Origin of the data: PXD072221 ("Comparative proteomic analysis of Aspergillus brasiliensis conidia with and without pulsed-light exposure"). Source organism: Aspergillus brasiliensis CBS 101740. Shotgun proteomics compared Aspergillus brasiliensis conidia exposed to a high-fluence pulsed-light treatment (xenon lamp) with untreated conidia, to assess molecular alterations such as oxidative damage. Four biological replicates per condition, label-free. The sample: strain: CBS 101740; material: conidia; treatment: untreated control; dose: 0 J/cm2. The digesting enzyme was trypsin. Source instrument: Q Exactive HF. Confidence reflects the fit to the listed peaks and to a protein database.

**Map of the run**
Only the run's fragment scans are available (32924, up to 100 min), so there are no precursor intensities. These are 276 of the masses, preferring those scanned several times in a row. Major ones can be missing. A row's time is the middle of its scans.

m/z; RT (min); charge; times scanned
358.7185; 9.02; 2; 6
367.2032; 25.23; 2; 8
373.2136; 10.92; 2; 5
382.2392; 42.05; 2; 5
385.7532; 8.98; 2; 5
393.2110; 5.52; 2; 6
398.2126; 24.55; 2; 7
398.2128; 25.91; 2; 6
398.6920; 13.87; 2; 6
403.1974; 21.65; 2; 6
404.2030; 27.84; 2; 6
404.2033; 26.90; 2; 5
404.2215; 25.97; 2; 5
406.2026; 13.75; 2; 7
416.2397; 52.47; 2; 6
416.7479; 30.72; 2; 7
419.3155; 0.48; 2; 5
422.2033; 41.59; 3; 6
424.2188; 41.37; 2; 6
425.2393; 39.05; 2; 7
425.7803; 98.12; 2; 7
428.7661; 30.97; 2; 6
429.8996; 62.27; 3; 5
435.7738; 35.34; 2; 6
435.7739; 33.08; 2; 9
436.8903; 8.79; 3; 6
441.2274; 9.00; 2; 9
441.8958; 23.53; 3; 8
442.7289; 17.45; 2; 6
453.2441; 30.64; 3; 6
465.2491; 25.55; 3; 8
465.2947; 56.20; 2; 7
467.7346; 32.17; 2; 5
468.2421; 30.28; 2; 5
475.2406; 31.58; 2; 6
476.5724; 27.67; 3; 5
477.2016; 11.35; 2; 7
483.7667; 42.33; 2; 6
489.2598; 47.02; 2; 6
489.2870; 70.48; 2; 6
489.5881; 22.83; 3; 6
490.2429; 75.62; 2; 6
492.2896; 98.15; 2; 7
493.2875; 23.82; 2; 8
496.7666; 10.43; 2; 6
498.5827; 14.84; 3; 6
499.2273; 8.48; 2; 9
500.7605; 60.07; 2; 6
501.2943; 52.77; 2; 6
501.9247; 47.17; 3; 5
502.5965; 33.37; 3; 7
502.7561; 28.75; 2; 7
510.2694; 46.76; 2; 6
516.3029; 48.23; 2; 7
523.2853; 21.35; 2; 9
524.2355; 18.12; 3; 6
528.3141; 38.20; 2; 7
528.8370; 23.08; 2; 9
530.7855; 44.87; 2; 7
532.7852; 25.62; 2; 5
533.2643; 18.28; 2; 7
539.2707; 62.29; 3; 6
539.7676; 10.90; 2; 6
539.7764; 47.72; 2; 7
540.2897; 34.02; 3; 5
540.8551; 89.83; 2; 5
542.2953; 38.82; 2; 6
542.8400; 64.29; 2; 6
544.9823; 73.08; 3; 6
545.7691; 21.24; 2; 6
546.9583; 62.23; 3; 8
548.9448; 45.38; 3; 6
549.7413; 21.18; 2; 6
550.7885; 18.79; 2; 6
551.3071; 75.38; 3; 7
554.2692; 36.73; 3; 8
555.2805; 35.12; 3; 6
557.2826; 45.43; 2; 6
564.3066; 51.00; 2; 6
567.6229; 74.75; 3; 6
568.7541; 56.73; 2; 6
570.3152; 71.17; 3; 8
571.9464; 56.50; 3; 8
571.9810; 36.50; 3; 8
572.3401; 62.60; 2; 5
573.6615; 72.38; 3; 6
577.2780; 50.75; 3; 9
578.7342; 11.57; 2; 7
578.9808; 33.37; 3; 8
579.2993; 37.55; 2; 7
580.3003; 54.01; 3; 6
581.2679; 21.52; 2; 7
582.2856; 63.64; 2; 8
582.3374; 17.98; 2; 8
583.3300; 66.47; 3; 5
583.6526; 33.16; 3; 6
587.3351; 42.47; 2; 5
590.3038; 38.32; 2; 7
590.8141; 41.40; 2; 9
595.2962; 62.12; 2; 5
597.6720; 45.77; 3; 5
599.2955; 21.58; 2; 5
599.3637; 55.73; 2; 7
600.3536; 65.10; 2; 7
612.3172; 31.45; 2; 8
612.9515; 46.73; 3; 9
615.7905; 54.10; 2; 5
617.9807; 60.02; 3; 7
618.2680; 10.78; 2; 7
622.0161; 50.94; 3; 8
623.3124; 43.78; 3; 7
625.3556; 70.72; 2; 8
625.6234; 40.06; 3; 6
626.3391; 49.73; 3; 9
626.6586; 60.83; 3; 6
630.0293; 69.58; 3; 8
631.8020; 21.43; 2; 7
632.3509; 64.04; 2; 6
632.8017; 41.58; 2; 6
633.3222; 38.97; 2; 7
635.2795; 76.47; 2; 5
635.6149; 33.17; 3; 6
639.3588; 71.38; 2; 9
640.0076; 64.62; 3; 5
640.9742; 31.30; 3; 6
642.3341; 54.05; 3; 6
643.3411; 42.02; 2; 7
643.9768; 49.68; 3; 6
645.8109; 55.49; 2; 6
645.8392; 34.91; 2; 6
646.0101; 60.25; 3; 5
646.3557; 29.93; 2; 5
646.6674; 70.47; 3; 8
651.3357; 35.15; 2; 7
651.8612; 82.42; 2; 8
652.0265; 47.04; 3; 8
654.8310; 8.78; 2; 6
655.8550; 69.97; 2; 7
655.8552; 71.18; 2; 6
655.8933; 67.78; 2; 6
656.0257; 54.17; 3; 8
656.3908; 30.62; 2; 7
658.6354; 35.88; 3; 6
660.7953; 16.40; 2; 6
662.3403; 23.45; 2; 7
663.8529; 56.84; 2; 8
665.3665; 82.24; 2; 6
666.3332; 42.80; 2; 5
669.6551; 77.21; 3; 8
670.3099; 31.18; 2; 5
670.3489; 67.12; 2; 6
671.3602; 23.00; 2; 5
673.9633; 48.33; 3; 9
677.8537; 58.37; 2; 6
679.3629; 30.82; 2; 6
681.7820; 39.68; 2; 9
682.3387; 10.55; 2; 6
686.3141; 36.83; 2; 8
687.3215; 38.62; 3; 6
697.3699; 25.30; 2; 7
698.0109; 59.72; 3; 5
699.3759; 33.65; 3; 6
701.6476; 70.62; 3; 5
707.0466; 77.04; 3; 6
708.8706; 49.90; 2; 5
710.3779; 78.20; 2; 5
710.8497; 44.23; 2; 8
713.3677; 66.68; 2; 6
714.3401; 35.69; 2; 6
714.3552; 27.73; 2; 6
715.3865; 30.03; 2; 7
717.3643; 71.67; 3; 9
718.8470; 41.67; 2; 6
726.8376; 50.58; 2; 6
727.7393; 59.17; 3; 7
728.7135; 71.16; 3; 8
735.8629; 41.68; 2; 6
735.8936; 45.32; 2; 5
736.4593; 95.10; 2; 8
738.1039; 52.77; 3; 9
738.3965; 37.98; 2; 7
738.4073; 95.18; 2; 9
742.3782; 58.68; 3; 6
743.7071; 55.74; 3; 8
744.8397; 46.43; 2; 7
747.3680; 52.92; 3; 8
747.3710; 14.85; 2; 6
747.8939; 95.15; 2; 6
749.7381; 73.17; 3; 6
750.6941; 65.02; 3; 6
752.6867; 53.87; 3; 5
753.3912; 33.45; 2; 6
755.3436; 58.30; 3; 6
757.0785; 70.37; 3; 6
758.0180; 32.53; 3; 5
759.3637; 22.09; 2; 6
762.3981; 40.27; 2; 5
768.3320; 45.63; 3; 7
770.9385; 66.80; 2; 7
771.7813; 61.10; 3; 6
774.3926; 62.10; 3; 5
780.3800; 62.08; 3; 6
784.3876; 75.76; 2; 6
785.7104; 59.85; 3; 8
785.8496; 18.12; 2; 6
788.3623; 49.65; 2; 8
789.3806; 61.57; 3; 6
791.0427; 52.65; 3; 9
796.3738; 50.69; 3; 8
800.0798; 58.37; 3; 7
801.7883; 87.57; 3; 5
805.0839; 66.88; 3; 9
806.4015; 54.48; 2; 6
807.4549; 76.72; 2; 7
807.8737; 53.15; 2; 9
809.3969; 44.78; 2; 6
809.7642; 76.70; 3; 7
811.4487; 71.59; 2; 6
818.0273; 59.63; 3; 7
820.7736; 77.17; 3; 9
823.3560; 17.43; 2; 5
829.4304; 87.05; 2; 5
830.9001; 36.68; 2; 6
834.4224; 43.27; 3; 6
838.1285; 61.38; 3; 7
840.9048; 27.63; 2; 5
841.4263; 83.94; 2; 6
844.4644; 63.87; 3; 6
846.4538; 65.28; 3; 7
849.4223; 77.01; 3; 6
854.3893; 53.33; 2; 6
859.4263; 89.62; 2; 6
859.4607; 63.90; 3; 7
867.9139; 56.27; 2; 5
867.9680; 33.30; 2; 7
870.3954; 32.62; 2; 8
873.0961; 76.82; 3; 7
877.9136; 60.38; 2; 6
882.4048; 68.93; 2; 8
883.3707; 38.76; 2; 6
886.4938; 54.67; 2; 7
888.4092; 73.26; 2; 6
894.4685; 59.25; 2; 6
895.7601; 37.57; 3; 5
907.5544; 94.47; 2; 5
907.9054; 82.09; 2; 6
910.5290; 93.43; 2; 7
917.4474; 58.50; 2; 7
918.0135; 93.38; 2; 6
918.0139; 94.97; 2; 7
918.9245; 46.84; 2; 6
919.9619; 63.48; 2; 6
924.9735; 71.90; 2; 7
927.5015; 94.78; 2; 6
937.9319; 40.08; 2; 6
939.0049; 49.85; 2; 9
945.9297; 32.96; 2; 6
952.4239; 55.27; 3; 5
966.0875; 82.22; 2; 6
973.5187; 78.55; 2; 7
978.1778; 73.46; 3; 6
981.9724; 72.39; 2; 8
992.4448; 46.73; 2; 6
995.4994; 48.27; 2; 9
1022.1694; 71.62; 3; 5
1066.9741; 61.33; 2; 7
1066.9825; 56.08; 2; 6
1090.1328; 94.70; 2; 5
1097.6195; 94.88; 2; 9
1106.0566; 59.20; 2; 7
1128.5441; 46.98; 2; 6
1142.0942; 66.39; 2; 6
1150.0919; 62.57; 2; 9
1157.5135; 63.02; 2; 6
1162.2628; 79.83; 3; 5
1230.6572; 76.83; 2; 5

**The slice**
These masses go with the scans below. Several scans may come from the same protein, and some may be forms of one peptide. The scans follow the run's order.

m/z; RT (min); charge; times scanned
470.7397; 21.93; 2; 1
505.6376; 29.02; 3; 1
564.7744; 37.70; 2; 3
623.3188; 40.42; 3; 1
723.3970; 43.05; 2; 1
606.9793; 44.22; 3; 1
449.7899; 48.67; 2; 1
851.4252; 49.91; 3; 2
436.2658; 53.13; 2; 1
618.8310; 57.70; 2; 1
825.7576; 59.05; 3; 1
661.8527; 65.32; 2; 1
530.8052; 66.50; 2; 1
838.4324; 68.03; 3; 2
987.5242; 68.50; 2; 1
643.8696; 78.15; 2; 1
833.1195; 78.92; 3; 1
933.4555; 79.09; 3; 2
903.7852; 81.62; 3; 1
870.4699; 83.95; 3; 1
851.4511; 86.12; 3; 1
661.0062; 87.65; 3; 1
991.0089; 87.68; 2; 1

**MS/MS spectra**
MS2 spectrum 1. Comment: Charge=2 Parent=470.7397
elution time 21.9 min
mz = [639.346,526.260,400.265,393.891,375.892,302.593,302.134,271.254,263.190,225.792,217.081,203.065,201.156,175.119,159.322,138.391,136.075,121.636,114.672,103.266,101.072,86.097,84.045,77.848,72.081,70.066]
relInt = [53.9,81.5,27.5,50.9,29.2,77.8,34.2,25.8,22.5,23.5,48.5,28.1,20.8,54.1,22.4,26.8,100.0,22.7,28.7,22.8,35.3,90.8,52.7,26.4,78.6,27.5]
Putative peptide: SDVLYSTR
Confidence: 0.95
Other possibilities: -
Ion assignments:
| m/z | ion |
|---|---|
| 136.075 | Imm-Y |
| 86.097 | Imm-L/I |
| 526.260 | y(4) |
| 72.081 | Imm-V |
| 175.119 | y(1) |
| 639.346 | y(5) |
| 302.134 | b(3) |
| 203.065 | b(2) |

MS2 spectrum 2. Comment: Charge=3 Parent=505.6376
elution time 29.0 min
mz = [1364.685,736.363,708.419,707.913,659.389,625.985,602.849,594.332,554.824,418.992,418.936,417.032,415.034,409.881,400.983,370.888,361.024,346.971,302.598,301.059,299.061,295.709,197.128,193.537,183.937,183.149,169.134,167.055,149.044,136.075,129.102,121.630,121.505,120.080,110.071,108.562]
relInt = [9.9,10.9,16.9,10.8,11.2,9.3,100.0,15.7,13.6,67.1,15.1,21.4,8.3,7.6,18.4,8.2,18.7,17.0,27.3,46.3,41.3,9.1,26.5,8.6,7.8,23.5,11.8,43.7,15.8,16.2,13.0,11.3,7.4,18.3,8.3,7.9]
Putative peptide: VPIPTSARPHIIGR via the M+1 peak
Confidence: 0.60
Other possibilities: something unlisted (confidence 0.40)
Ion assignments:
| m/z | ion |
|---|---|
| 602.849 | y(11)^2 |
| 197.128 | b(2) |
| 708.419 | y(13)^2 M+1 |
| 594.332 | y(11)-NH3^2 |
| 169.134 | a(2) |
| 659.389 | y(12)^2 |
| 707.913 | y(13)^2 |
| 110.071 | Imm-H |

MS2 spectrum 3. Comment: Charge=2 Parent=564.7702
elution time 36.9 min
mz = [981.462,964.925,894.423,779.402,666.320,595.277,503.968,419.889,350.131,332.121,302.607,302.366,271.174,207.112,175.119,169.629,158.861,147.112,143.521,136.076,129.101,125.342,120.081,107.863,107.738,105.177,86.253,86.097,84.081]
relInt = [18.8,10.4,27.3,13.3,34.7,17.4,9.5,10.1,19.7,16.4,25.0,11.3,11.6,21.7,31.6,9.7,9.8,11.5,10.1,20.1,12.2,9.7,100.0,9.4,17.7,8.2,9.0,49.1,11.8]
Putative peptide: FSDLAQYER
Confidence: 0.99
Other possibilities: -
Ion assignments:
| m/z | ion |
|---|---|
| 120.081 | Imm-F |
| 86.097 | Imm-L/I |
| 666.320 | y(5) |
| 175.119 | y(1) |
| 894.423 | y(7) |
| 207.112 | a(2) |
| 136.076 | Imm-Y |
| 350.131 | b(3) |
| 981.462 | y(8) |
| 595.277 | y(4) |
| 332.121 | b(3)-H2O |
| 779.402 | y(6) |

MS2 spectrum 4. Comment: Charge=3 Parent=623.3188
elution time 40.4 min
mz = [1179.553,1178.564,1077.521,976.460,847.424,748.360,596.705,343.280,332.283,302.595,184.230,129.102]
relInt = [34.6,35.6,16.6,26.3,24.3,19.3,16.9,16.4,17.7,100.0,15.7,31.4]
Putative peptide: ATTGLFVTTEVNDDTKR
Confidence: 0.90
Other possibilities: -
Ion assignments:
| m/z | ion |
|---|---|
| 1178.564 | y(10) |
| 976.460 | y(8) |
| 847.424 | y(7) |
| 748.360 | y(6) |
| 1077.521 | y(9) |

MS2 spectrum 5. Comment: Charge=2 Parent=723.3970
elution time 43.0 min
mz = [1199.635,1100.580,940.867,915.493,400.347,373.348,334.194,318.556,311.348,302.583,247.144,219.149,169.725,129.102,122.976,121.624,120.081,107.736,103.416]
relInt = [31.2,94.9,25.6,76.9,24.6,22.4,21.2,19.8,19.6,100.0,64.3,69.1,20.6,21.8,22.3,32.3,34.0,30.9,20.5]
Putative peptide: FVVGQGGSQINAIR
Confidence: 0.60
Other possibilities: something unlisted (confidence 0.40)
Ion assignments:
| m/z | ion |
|---|---|
| 1100.580 | y(11) |
| 915.493 | y(9) |
| 219.149 | a(2) |
| 247.144 | b(2) |
| 120.081 | Imm-F |
| 1199.635 | y(12) |

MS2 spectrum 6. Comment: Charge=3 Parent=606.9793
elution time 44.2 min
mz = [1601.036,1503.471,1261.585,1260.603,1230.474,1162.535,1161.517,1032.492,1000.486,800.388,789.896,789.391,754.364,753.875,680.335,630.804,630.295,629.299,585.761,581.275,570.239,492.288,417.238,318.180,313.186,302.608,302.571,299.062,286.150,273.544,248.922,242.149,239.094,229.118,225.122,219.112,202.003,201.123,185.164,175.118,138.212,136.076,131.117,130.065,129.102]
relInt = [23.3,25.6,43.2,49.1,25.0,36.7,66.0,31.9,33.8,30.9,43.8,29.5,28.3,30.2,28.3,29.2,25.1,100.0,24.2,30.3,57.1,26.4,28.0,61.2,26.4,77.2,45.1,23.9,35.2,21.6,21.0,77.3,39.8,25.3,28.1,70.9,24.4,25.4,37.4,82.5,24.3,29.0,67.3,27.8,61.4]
Putative peptide: LQAFVVEQEKDDLER
Confidence: 0.99
Other possibilities: -
Ion assignments:
| m/z | ion |
|---|---|
| 175.118 | y(1) |
| 242.149 | b(2) |
| 318.180 | AFV internal |
| 1260.603 | y(10) |
| 789.896 | y(13)^2 M+1 |
| 286.150 | y(2)-H2O |
| 1032.492 | y(8) |
| 581.275 | y(9)^2 |
| 753.875 | y(12)^2 |
| 789.391 | y(13)^2 |
| 630.804 | y(10)^2 |
| 680.335 | y(11)^2 |
| 225.122 | b(2)-NH3 |
| 313.186 | b(3) |

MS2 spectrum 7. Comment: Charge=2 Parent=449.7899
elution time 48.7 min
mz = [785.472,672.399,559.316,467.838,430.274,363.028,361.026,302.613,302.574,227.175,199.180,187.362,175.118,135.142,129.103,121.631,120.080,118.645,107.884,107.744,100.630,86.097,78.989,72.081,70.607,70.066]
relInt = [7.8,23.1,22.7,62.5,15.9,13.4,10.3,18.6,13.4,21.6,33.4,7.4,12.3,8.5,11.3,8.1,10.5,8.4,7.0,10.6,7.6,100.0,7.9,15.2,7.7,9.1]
Putative peptide: ILIEAIAR
Confidence: 0.99
Other possibilities: -
Ion assignments:
| m/z | ion |
|---|---|
| 86.097 | Imm-L/I |
| 199.180 | a(2) |
| 672.399 | y(6) |
| 559.316 | y(5) |
| 227.175 | b(2) |
| 430.274 | y(4) |
| 175.118 | y(1) |

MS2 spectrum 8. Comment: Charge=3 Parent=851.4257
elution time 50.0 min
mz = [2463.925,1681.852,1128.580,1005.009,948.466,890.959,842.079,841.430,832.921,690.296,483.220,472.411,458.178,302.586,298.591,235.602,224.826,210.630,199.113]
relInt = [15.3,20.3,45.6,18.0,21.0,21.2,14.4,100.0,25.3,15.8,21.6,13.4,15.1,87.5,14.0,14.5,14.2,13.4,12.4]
Putative peptide: ADTGAQIDVPGVNDAPDESGRVQIK
Confidence: 0.60
Other possibilities: something unlisted (confidence 0.40)
Ion assignments:
| m/z | ion |
|---|---|
| 841.430 | y(16)^2 |
| 1128.580 | y(10) |
| 832.921 | y(16)-NH3^2 |
| 483.220 | PGVND internal |
| 890.959 | y(17)^2 |
| 948.466 | y(18)^2 |
| 1681.852 | y(16) |
| 1005.009 | y(19)^2 |

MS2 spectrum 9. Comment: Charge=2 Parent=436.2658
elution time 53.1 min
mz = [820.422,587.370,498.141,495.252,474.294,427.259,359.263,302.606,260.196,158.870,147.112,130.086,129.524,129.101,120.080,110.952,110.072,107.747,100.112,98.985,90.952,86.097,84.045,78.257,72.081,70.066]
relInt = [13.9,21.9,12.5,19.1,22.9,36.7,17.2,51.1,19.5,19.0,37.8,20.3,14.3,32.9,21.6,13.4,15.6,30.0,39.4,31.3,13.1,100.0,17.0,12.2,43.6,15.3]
Putative peptide: QGVLDVLK
Confidence: 0.95
Other possibilities: -
Ion assignments:
| m/z | ion |
|---|---|
| 86.097 | Imm-L/I |
| 72.081 | Imm-V |
| 147.112 | y(1) |
| 427.259 | precursor-H2O^2 |
| 129.101 | y(1)-H2O |
| 474.294 | y(4) |
| 587.370 | y(5) |
| 130.086 | y(1)-NH3 |
| 260.196 | y(2) |
| 495.252 | b(5)-H2O |
| 359.263 | y(3) |
| 84.045 | Imm-Q-NH3 |

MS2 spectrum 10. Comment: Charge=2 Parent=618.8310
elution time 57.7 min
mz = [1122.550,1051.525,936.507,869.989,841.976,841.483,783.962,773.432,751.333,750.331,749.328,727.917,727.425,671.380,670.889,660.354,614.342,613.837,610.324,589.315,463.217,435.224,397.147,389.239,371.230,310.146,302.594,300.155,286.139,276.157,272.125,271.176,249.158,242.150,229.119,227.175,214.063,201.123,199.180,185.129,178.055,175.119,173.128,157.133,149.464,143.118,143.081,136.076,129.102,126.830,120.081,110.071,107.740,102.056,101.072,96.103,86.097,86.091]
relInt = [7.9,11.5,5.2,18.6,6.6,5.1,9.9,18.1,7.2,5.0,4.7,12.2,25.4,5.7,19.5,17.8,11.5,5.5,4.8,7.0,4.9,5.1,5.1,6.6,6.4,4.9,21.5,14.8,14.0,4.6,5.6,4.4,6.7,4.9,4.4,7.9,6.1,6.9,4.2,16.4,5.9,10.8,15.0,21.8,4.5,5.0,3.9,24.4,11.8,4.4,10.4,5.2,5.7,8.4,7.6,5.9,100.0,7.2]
Putative peptide: IADYLAAELEK via the M+1 peak
Confidence: 0.99
Other possibilities: -
Ion assignments:
| m/z | ion |
|---|---|
| 86.097 | Imm-L/I |
| 136.076 | Imm-Y |
| 157.133 | a(2) |
| 773.432 | y(7) |
| 660.354 | y(6) |
| 185.129 | b(2) |
| 300.155 | b(3) |
| 129.102 | y(1)-H2O |
| 1051.525 | y(9) |
| 102.056 | Imm-E |
| 1122.550 | y(10) |
| 589.315 | y(5) |
| 389.239 | y(3) |
| 371.230 | y(3)-H2O |
| 272.125 | AAE internal |
| 936.507 | y(8) |
| 435.224 | a(4) |
| 463.217 | b(4) |
| 276.157 | y(2) |
| 143.081 | AA internal |

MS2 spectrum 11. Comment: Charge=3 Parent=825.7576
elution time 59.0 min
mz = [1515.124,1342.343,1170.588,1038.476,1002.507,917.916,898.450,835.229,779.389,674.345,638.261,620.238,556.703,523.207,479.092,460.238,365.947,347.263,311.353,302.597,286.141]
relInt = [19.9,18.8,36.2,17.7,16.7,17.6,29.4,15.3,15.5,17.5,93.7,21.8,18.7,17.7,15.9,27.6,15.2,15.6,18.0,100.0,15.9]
Putative peptide: SPFSLFGNASPAKPASSPLSAPSEK via the M+1 peak
Confidence: 0.60
Other possibilities: something unlisted (confidence 0.40)
Ion assignments:
| m/z | ion |
|---|---|
| 1170.588 | y(12) |
| 898.450 | y(19)^2 |
| 460.238 | y(4) |
| 1002.507 | y(10) |

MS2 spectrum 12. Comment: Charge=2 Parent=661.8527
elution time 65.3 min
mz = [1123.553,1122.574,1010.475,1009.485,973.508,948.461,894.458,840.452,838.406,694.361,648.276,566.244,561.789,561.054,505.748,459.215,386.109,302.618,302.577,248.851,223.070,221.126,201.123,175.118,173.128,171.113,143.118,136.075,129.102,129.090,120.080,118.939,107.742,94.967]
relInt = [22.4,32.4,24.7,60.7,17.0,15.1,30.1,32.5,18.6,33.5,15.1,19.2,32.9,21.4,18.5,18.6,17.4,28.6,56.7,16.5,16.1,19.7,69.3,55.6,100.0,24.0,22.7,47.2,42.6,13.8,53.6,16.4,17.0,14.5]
Putative peptide: SLLDSIKEFDR
Confidence: 0.99
Other possibilities: -
Ion assignments:
| m/z | ion |
|---|---|
| 173.128 | a(2) |
| 201.123 | b(2) |
| 1009.485 | y(8) |
| 175.118 | y(1) |
| 120.080 | Imm-F |
| 694.361 | y(5) |
| 561.789 | y(9)^2 |
| 1122.574 | y(9) |
| 894.458 | y(7) |

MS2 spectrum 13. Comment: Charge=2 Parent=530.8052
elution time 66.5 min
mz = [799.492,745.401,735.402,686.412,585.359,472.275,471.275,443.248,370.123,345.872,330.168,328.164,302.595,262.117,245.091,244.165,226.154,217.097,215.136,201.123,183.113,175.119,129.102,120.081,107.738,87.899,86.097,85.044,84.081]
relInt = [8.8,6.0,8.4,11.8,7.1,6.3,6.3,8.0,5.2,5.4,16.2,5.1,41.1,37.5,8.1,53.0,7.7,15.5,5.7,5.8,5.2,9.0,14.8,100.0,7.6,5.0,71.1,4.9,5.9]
Putative peptide: FNITLDIPK
Confidence: 0.99
Other possibilities: -
Ion assignments:
| m/z | ion |
|---|---|
| 120.081 | Imm-F |
| 86.097 | Imm-L/I |
| 244.165 | y(2) |
| 262.117 | b(2) |
| 330.168 | TLD internal |
| 129.102 | y(1)-H2O |
| 686.412 | y(6) |
| 799.492 | y(7) |
| 245.091 | b(2)-NH3 |
| 443.248 | ITLD internal |
| 226.154 | y(2)-H2O |
| 585.359 | y(5) |
| 472.275 | y(4) |
| 84.081 | Imm-K-NH3 |
| 215.136 | IT internal |

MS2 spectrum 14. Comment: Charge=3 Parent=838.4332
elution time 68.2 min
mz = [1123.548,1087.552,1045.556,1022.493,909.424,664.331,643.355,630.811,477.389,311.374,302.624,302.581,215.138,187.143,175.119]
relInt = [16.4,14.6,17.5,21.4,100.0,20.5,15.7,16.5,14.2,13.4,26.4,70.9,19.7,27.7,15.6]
Putative peptide: TIYVKPDDIVM(ox)VTLGSTTSATER
Confidence: 0.90
Other possibilities: -
Ion assignments:
| m/z | ion |
|---|---|
| 909.424 | y(9) |
| 187.143 | a(2) |
| 664.331 | y(6) |
| 215.138 | b(2) |
| 1045.556 | b(9) |
| 1123.548 | y(11) |
| 175.119 | y(1) |

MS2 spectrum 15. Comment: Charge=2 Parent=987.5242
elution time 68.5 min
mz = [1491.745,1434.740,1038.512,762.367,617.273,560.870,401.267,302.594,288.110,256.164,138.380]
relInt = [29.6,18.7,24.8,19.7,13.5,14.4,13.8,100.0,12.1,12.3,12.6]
Putative peptide: GVVVGAGPDALYIASSNDIR
Confidence: 0.90
Other possibilities: -
Ion assignments:
| m/z | ion |
|---|---|
| 1491.745 | y(14) |
| 1038.512 | y(9) |
| 762.367 | y(7) |
| 256.164 | b(3) |

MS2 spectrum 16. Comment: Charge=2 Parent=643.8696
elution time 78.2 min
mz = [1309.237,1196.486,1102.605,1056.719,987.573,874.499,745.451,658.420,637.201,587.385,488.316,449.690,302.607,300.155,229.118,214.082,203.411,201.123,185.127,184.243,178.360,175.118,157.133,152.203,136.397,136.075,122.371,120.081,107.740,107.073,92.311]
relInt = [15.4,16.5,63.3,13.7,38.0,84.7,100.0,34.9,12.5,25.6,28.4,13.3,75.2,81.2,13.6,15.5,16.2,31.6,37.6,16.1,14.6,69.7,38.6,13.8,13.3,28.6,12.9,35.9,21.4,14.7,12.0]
Putative peptide: LADLESAVSLLR
Confidence: 0.99
Other possibilities: -
Ion assignments:
| m/z | ion |
|---|---|
| 745.451 | y(7) |
| 874.499 | y(8) |
| 300.155 | b(3) |
| 175.118 | y(1) |
| 1102.605 | y(10) |
| 157.133 | a(2) |
| 987.573 | y(9) |
| 185.127 | b(2) |
| 658.420 | y(6) |
| 201.123 | SL internal |
| 488.316 | y(4) |
| 587.385 | y(5) |
| 229.118 | DL internal |

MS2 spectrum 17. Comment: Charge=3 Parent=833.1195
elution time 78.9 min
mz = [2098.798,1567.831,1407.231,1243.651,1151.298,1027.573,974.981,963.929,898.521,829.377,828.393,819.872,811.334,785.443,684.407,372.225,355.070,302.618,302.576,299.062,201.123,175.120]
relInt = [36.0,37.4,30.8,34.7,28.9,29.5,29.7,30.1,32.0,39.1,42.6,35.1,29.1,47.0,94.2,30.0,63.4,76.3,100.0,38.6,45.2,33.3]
Putative peptide: QQVIASGQLVVESEELTPEIVAR via the M+2 peak
Confidence: 0.90
Other possibilities: -
Ion assignments:
| m/z | ion |
|---|---|
| 684.407 | y(6) |
| 785.443 | y(7) |
| 1243.651 | y(11) |
| 175.120 | y(1) |
| 898.521 | y(8) |
| 1027.573 | y(9) |

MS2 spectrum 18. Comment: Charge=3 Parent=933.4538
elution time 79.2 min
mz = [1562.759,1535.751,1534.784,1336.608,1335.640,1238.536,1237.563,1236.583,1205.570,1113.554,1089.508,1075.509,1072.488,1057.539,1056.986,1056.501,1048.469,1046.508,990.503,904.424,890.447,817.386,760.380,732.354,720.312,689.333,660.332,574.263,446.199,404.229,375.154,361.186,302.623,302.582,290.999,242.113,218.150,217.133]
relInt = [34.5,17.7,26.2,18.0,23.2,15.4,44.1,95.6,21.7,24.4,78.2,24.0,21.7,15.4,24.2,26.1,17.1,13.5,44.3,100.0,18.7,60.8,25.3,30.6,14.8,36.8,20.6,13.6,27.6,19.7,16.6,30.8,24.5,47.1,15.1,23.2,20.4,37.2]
Putative peptide: AGP(ox)FGQLFRPDNFVFGQSGAGNNWAK
Confidence: 0.70
Other possibilities: something unlisted (confidence 0.30)
Ion assignments:
| m/z | ion |
|---|---|
| 904.424 | y(9) |
| 1236.583 | y(12) |
| 1089.508 | y(11) |
| 817.386 | y(8) |
| 990.503 | b(9) |
| 689.333 | y(6) |
| 1562.759 | b(14) |
| 361.186 | NFV internal |
| 732.354 | b(13)^2 |
| 446.199 | b(5) |
| 1534.784 | a(14) |
| 1056.501 | y(19)^2 |
| 760.380 | y(7) |
| 1075.509 | b(21)-NH3^2 |
| 242.113 | b(3) |
| 1335.640 | y(13) |
| 1072.488 | y(11)-NH3 |
| 1205.570 | y(22)^2 |
| 218.150 | y(2) |
| 404.229 | y(3) |
| 574.263 | b(6) |
| 1046.508 | b(20)-H2O^2 |

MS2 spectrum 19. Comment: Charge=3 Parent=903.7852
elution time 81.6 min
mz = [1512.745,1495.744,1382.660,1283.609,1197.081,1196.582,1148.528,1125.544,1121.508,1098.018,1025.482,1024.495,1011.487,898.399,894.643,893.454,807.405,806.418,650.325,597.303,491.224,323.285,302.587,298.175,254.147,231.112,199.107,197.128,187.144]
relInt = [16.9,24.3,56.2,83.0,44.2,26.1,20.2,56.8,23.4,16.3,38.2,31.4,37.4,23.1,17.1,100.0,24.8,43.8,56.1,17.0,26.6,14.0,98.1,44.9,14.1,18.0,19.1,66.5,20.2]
Putative peptide: LSNPSYGDLNHLVSAVM(ox)SGVTTC(cam)LR via the M+2 peak
Confidence: 0.35
Other possibilities: LSNPSYGDLNH(ox)LVSAVMSGVTTC(cam)LR via the M+2 peak (confidence 0.15); LSNP(ox)SYGDLNHLVSAVMSGVTTC(cam)LR via the M+2 peak (confidence 0.10); something unlisted (confidence 0.40)
Ion assignments, taking the likeliest candidate:
| m/z | ion |
|---|---|
| 893.454 | y(8) |
| 650.325 | y(5) |
| 1197.081 | y(22)^2 |
| 806.418 | y(7) |

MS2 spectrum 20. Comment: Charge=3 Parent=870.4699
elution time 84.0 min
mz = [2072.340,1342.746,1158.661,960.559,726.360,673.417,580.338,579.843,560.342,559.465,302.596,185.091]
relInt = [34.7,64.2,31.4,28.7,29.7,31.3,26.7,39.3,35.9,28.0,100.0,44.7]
Putative peptide: LLNTPWPEDSLPSPTSSLLAVAATK via the M+1 peak
Confidence: 0.60
Other possibilities: something unlisted (confidence 0.40)
Ion assignments:
| m/z | ion |
|---|---|
| 1342.746 | y(14) |
| 185.091 | PS internal |
| 579.843 | y(12)^2 |
| 560.342 | y(6) |
| 1158.661 | y(12) |
| 673.417 | y(7) |
| 960.559 | y(10) |

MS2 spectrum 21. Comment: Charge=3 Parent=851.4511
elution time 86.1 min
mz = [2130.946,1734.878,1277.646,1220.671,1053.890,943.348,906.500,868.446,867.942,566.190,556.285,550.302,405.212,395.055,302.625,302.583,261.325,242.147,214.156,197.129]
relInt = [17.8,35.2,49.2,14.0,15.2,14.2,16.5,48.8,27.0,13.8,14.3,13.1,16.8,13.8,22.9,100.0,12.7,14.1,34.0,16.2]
Putative peptide: QLYVSNLPFNVGWQDLKDLFR
Confidence: 0.90
Other possibilities: -
Ion assignments:
| m/z | ion |
|---|---|
| 1277.646 | y(10) |
| 868.446 | y(14)^2 M+1 |
| 1734.878 | y(14) |
| 214.156 | a(2) |
| 867.942 | y(14)^2 |
| 405.212 | b(3) |
| 906.500 | y(7) |
| 242.147 | b(2) |
| 550.302 | y(4) |

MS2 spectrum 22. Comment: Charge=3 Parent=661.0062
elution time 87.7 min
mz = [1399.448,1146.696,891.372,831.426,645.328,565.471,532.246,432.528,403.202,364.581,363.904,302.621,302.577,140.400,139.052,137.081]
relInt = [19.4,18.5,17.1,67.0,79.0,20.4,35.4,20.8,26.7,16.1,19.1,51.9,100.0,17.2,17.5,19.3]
Putative peptide: FAEQEFATLLSVLENNR
Confidence: 0.90
Other possibilities: -
Ion assignments:
| m/z | ion |
|---|---|
| 645.328 | y(5) |
| 831.426 | y(7) |
| 532.246 | y(4) |
| 403.202 | y(3) |

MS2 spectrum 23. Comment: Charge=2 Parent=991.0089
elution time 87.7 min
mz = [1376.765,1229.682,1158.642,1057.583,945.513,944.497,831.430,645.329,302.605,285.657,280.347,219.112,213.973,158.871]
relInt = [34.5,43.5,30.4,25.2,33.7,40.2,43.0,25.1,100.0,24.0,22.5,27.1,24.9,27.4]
Putative peptide: FAEQEFATLLSVLENNR
Confidence: 0.99
Other possibilities: -
Ion assignments:
| m/z | ion |
|---|---|
| 1229.682 | y(11) |
| 831.430 | y(7) |
| 1158.642 | y(10) |
| 219.112 | b(2) |
| 645.329 | y(5) |

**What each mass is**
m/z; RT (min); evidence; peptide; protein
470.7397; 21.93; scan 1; SDVLYSTR; Pyrimidine-specific carbamoyl phosphate synthase-aspartate carbamoyl transferase (A0A1L9UPP6)
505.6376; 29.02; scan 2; VPIPTSARPHIIGR via the M+1 peak (uncertain); K Homology domain-containing protein (A0A1L9V1Q4), if the peptide is right
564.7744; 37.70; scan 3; FSDLAQYER; Pyrimidine-specific carbamoyl phosphate synthase-aspartate carbamoyl transferase (A0A1L9UPP6)
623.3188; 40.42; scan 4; ATTGLFVTTEVNDDTKR; Nucleoporin Nup159/Nup146 N-terminal domain-containing protein (A0A1L9V1Y5)
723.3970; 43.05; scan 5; FVVGQGGSQINAIR (uncertain); K Homology domain-containing protein (A0A1L9V1Q4), if the peptide is right
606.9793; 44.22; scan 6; LQAFVVEQEKDDLER; K Homology domain-containing protein (A0A1L9V1Q4)
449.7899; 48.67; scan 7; ILIEAIAR; Pyrimidine-specific carbamoyl phosphate synthase-aspartate carbamoyl transferase (A0A1L9UPP6)
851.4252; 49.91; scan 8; ADTGAQIDVPGVNDAPDESGRVQIK (uncertain); K Homology domain-containing protein (A0A1L9V1Q4), if the peptide is right
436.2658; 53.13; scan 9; QGVLDVLK; Pyrimidine-specific carbamoyl phosphate synthase-aspartate carbamoyl transferase (A0A1L9UPP6)
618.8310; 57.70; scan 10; IADYLAAELEK via the M+1 peak; Glutamate decarboxylase (A0A1L9UAY6)
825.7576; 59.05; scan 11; SPFSLFGNASPAKPASSPLSAPSEK via the M+1 peak (uncertain); Nucleoporin Nup159/Nup146 N-terminal domain-containing protein (A0A1L9V1Y5), if the peptide is right
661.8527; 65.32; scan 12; SLLDSIKEFDR; Oleate hydratase (A0A1L9U9A2)
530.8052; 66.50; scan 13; FNITLDIPK; K Homology domain-containing protein (A0A1L9V1Q4)
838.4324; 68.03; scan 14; TIYVKPDDIVM(ox)VTLGSTTSATER; Oleate hydratase (A0A1L9U9A2)
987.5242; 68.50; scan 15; GVVVGAGPDALYIASSNDIR; Nucleoporin Nup159/Nup146 N-terminal domain-containing protein (A0A1L9V1Y5)
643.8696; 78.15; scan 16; LADLESAVSLLR; Nucleoporin Nup159/Nup146 N-terminal domain-containing protein (A0A1L9V1Y5)
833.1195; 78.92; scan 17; QQVIASGQLVVESEELTPEIVAR via the M+2 peak; Pyrimidine-specific carbamoyl phosphate synthase-aspartate carbamoyl transferase (A0A1L9UPP6)
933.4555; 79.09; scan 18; AGP(ox)FGQLFRPDNFVFGQSGAGNNWAK (uncertain); Tubulin beta chain (A0A1L9UQR6), if the peptide is right
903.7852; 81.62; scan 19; LSNPSYGDLNHLVSAVM(ox)SGVTTC(cam)LR via the M+2 peak (only a guess); Tubulin beta chain (A0A1L9UQR6), if the peptide is right
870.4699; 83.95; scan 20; LLNTPWPEDSLPSPTSSLLAVAATK via the M+1 peak (uncertain); Nucleoporin Nup159/Nup146 N-terminal domain-containing protein (A0A1L9V1Y5), if the peptide is right
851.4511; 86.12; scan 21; QLYVSNLPFNVGWQDLKDLFR; RRM domain-containing protein (A0A1L9UNF0)
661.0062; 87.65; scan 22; FAEQEFATLLSVLENNR; NIP1
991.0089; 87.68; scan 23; FAEQEFATLLSVLENNR; NIP1

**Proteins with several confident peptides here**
- Scans 1, 3, 7, 9 and 17: 5 peptides of Pyrimidine-specific carbamoyl phosphate synthase-aspartate carbamoyl transferase (ASPBRDRAFT_28713, A0A1L9UPP6). These scans cover residues 1522-1529, 1988-1995, 2151-2181 and 2187-2195 of its 2259 residues.
- Scans 4, 15 and 16: 3 peptides of Nucleoporin Nup159/Nup146 N-terminal domain-containing protein (ASPBRDRAFT_111806, A0A1L9V1Y5). These scans cover residues 67-86, 367-383 and 1308-1319 of its 1485 residues. Scans 11 and 20 may belong here too.
- Scans 6 and 13: 2 peptides of K Homology domain-containing protein (ASPBRDRAFT_249788, A0A1L9V1Q4). These scans cover residues 704-718 and 1073-1081 of its 1311 residues. Scans 2, 5 and 8 may belong here too.
- Scans 12 and 14: 2 peptides of Oleate hydratase (ASPBRDRAFT_133809, A0A1L9U9A2). These scans cover residues 98-108 and 273-295 of its 538 residues.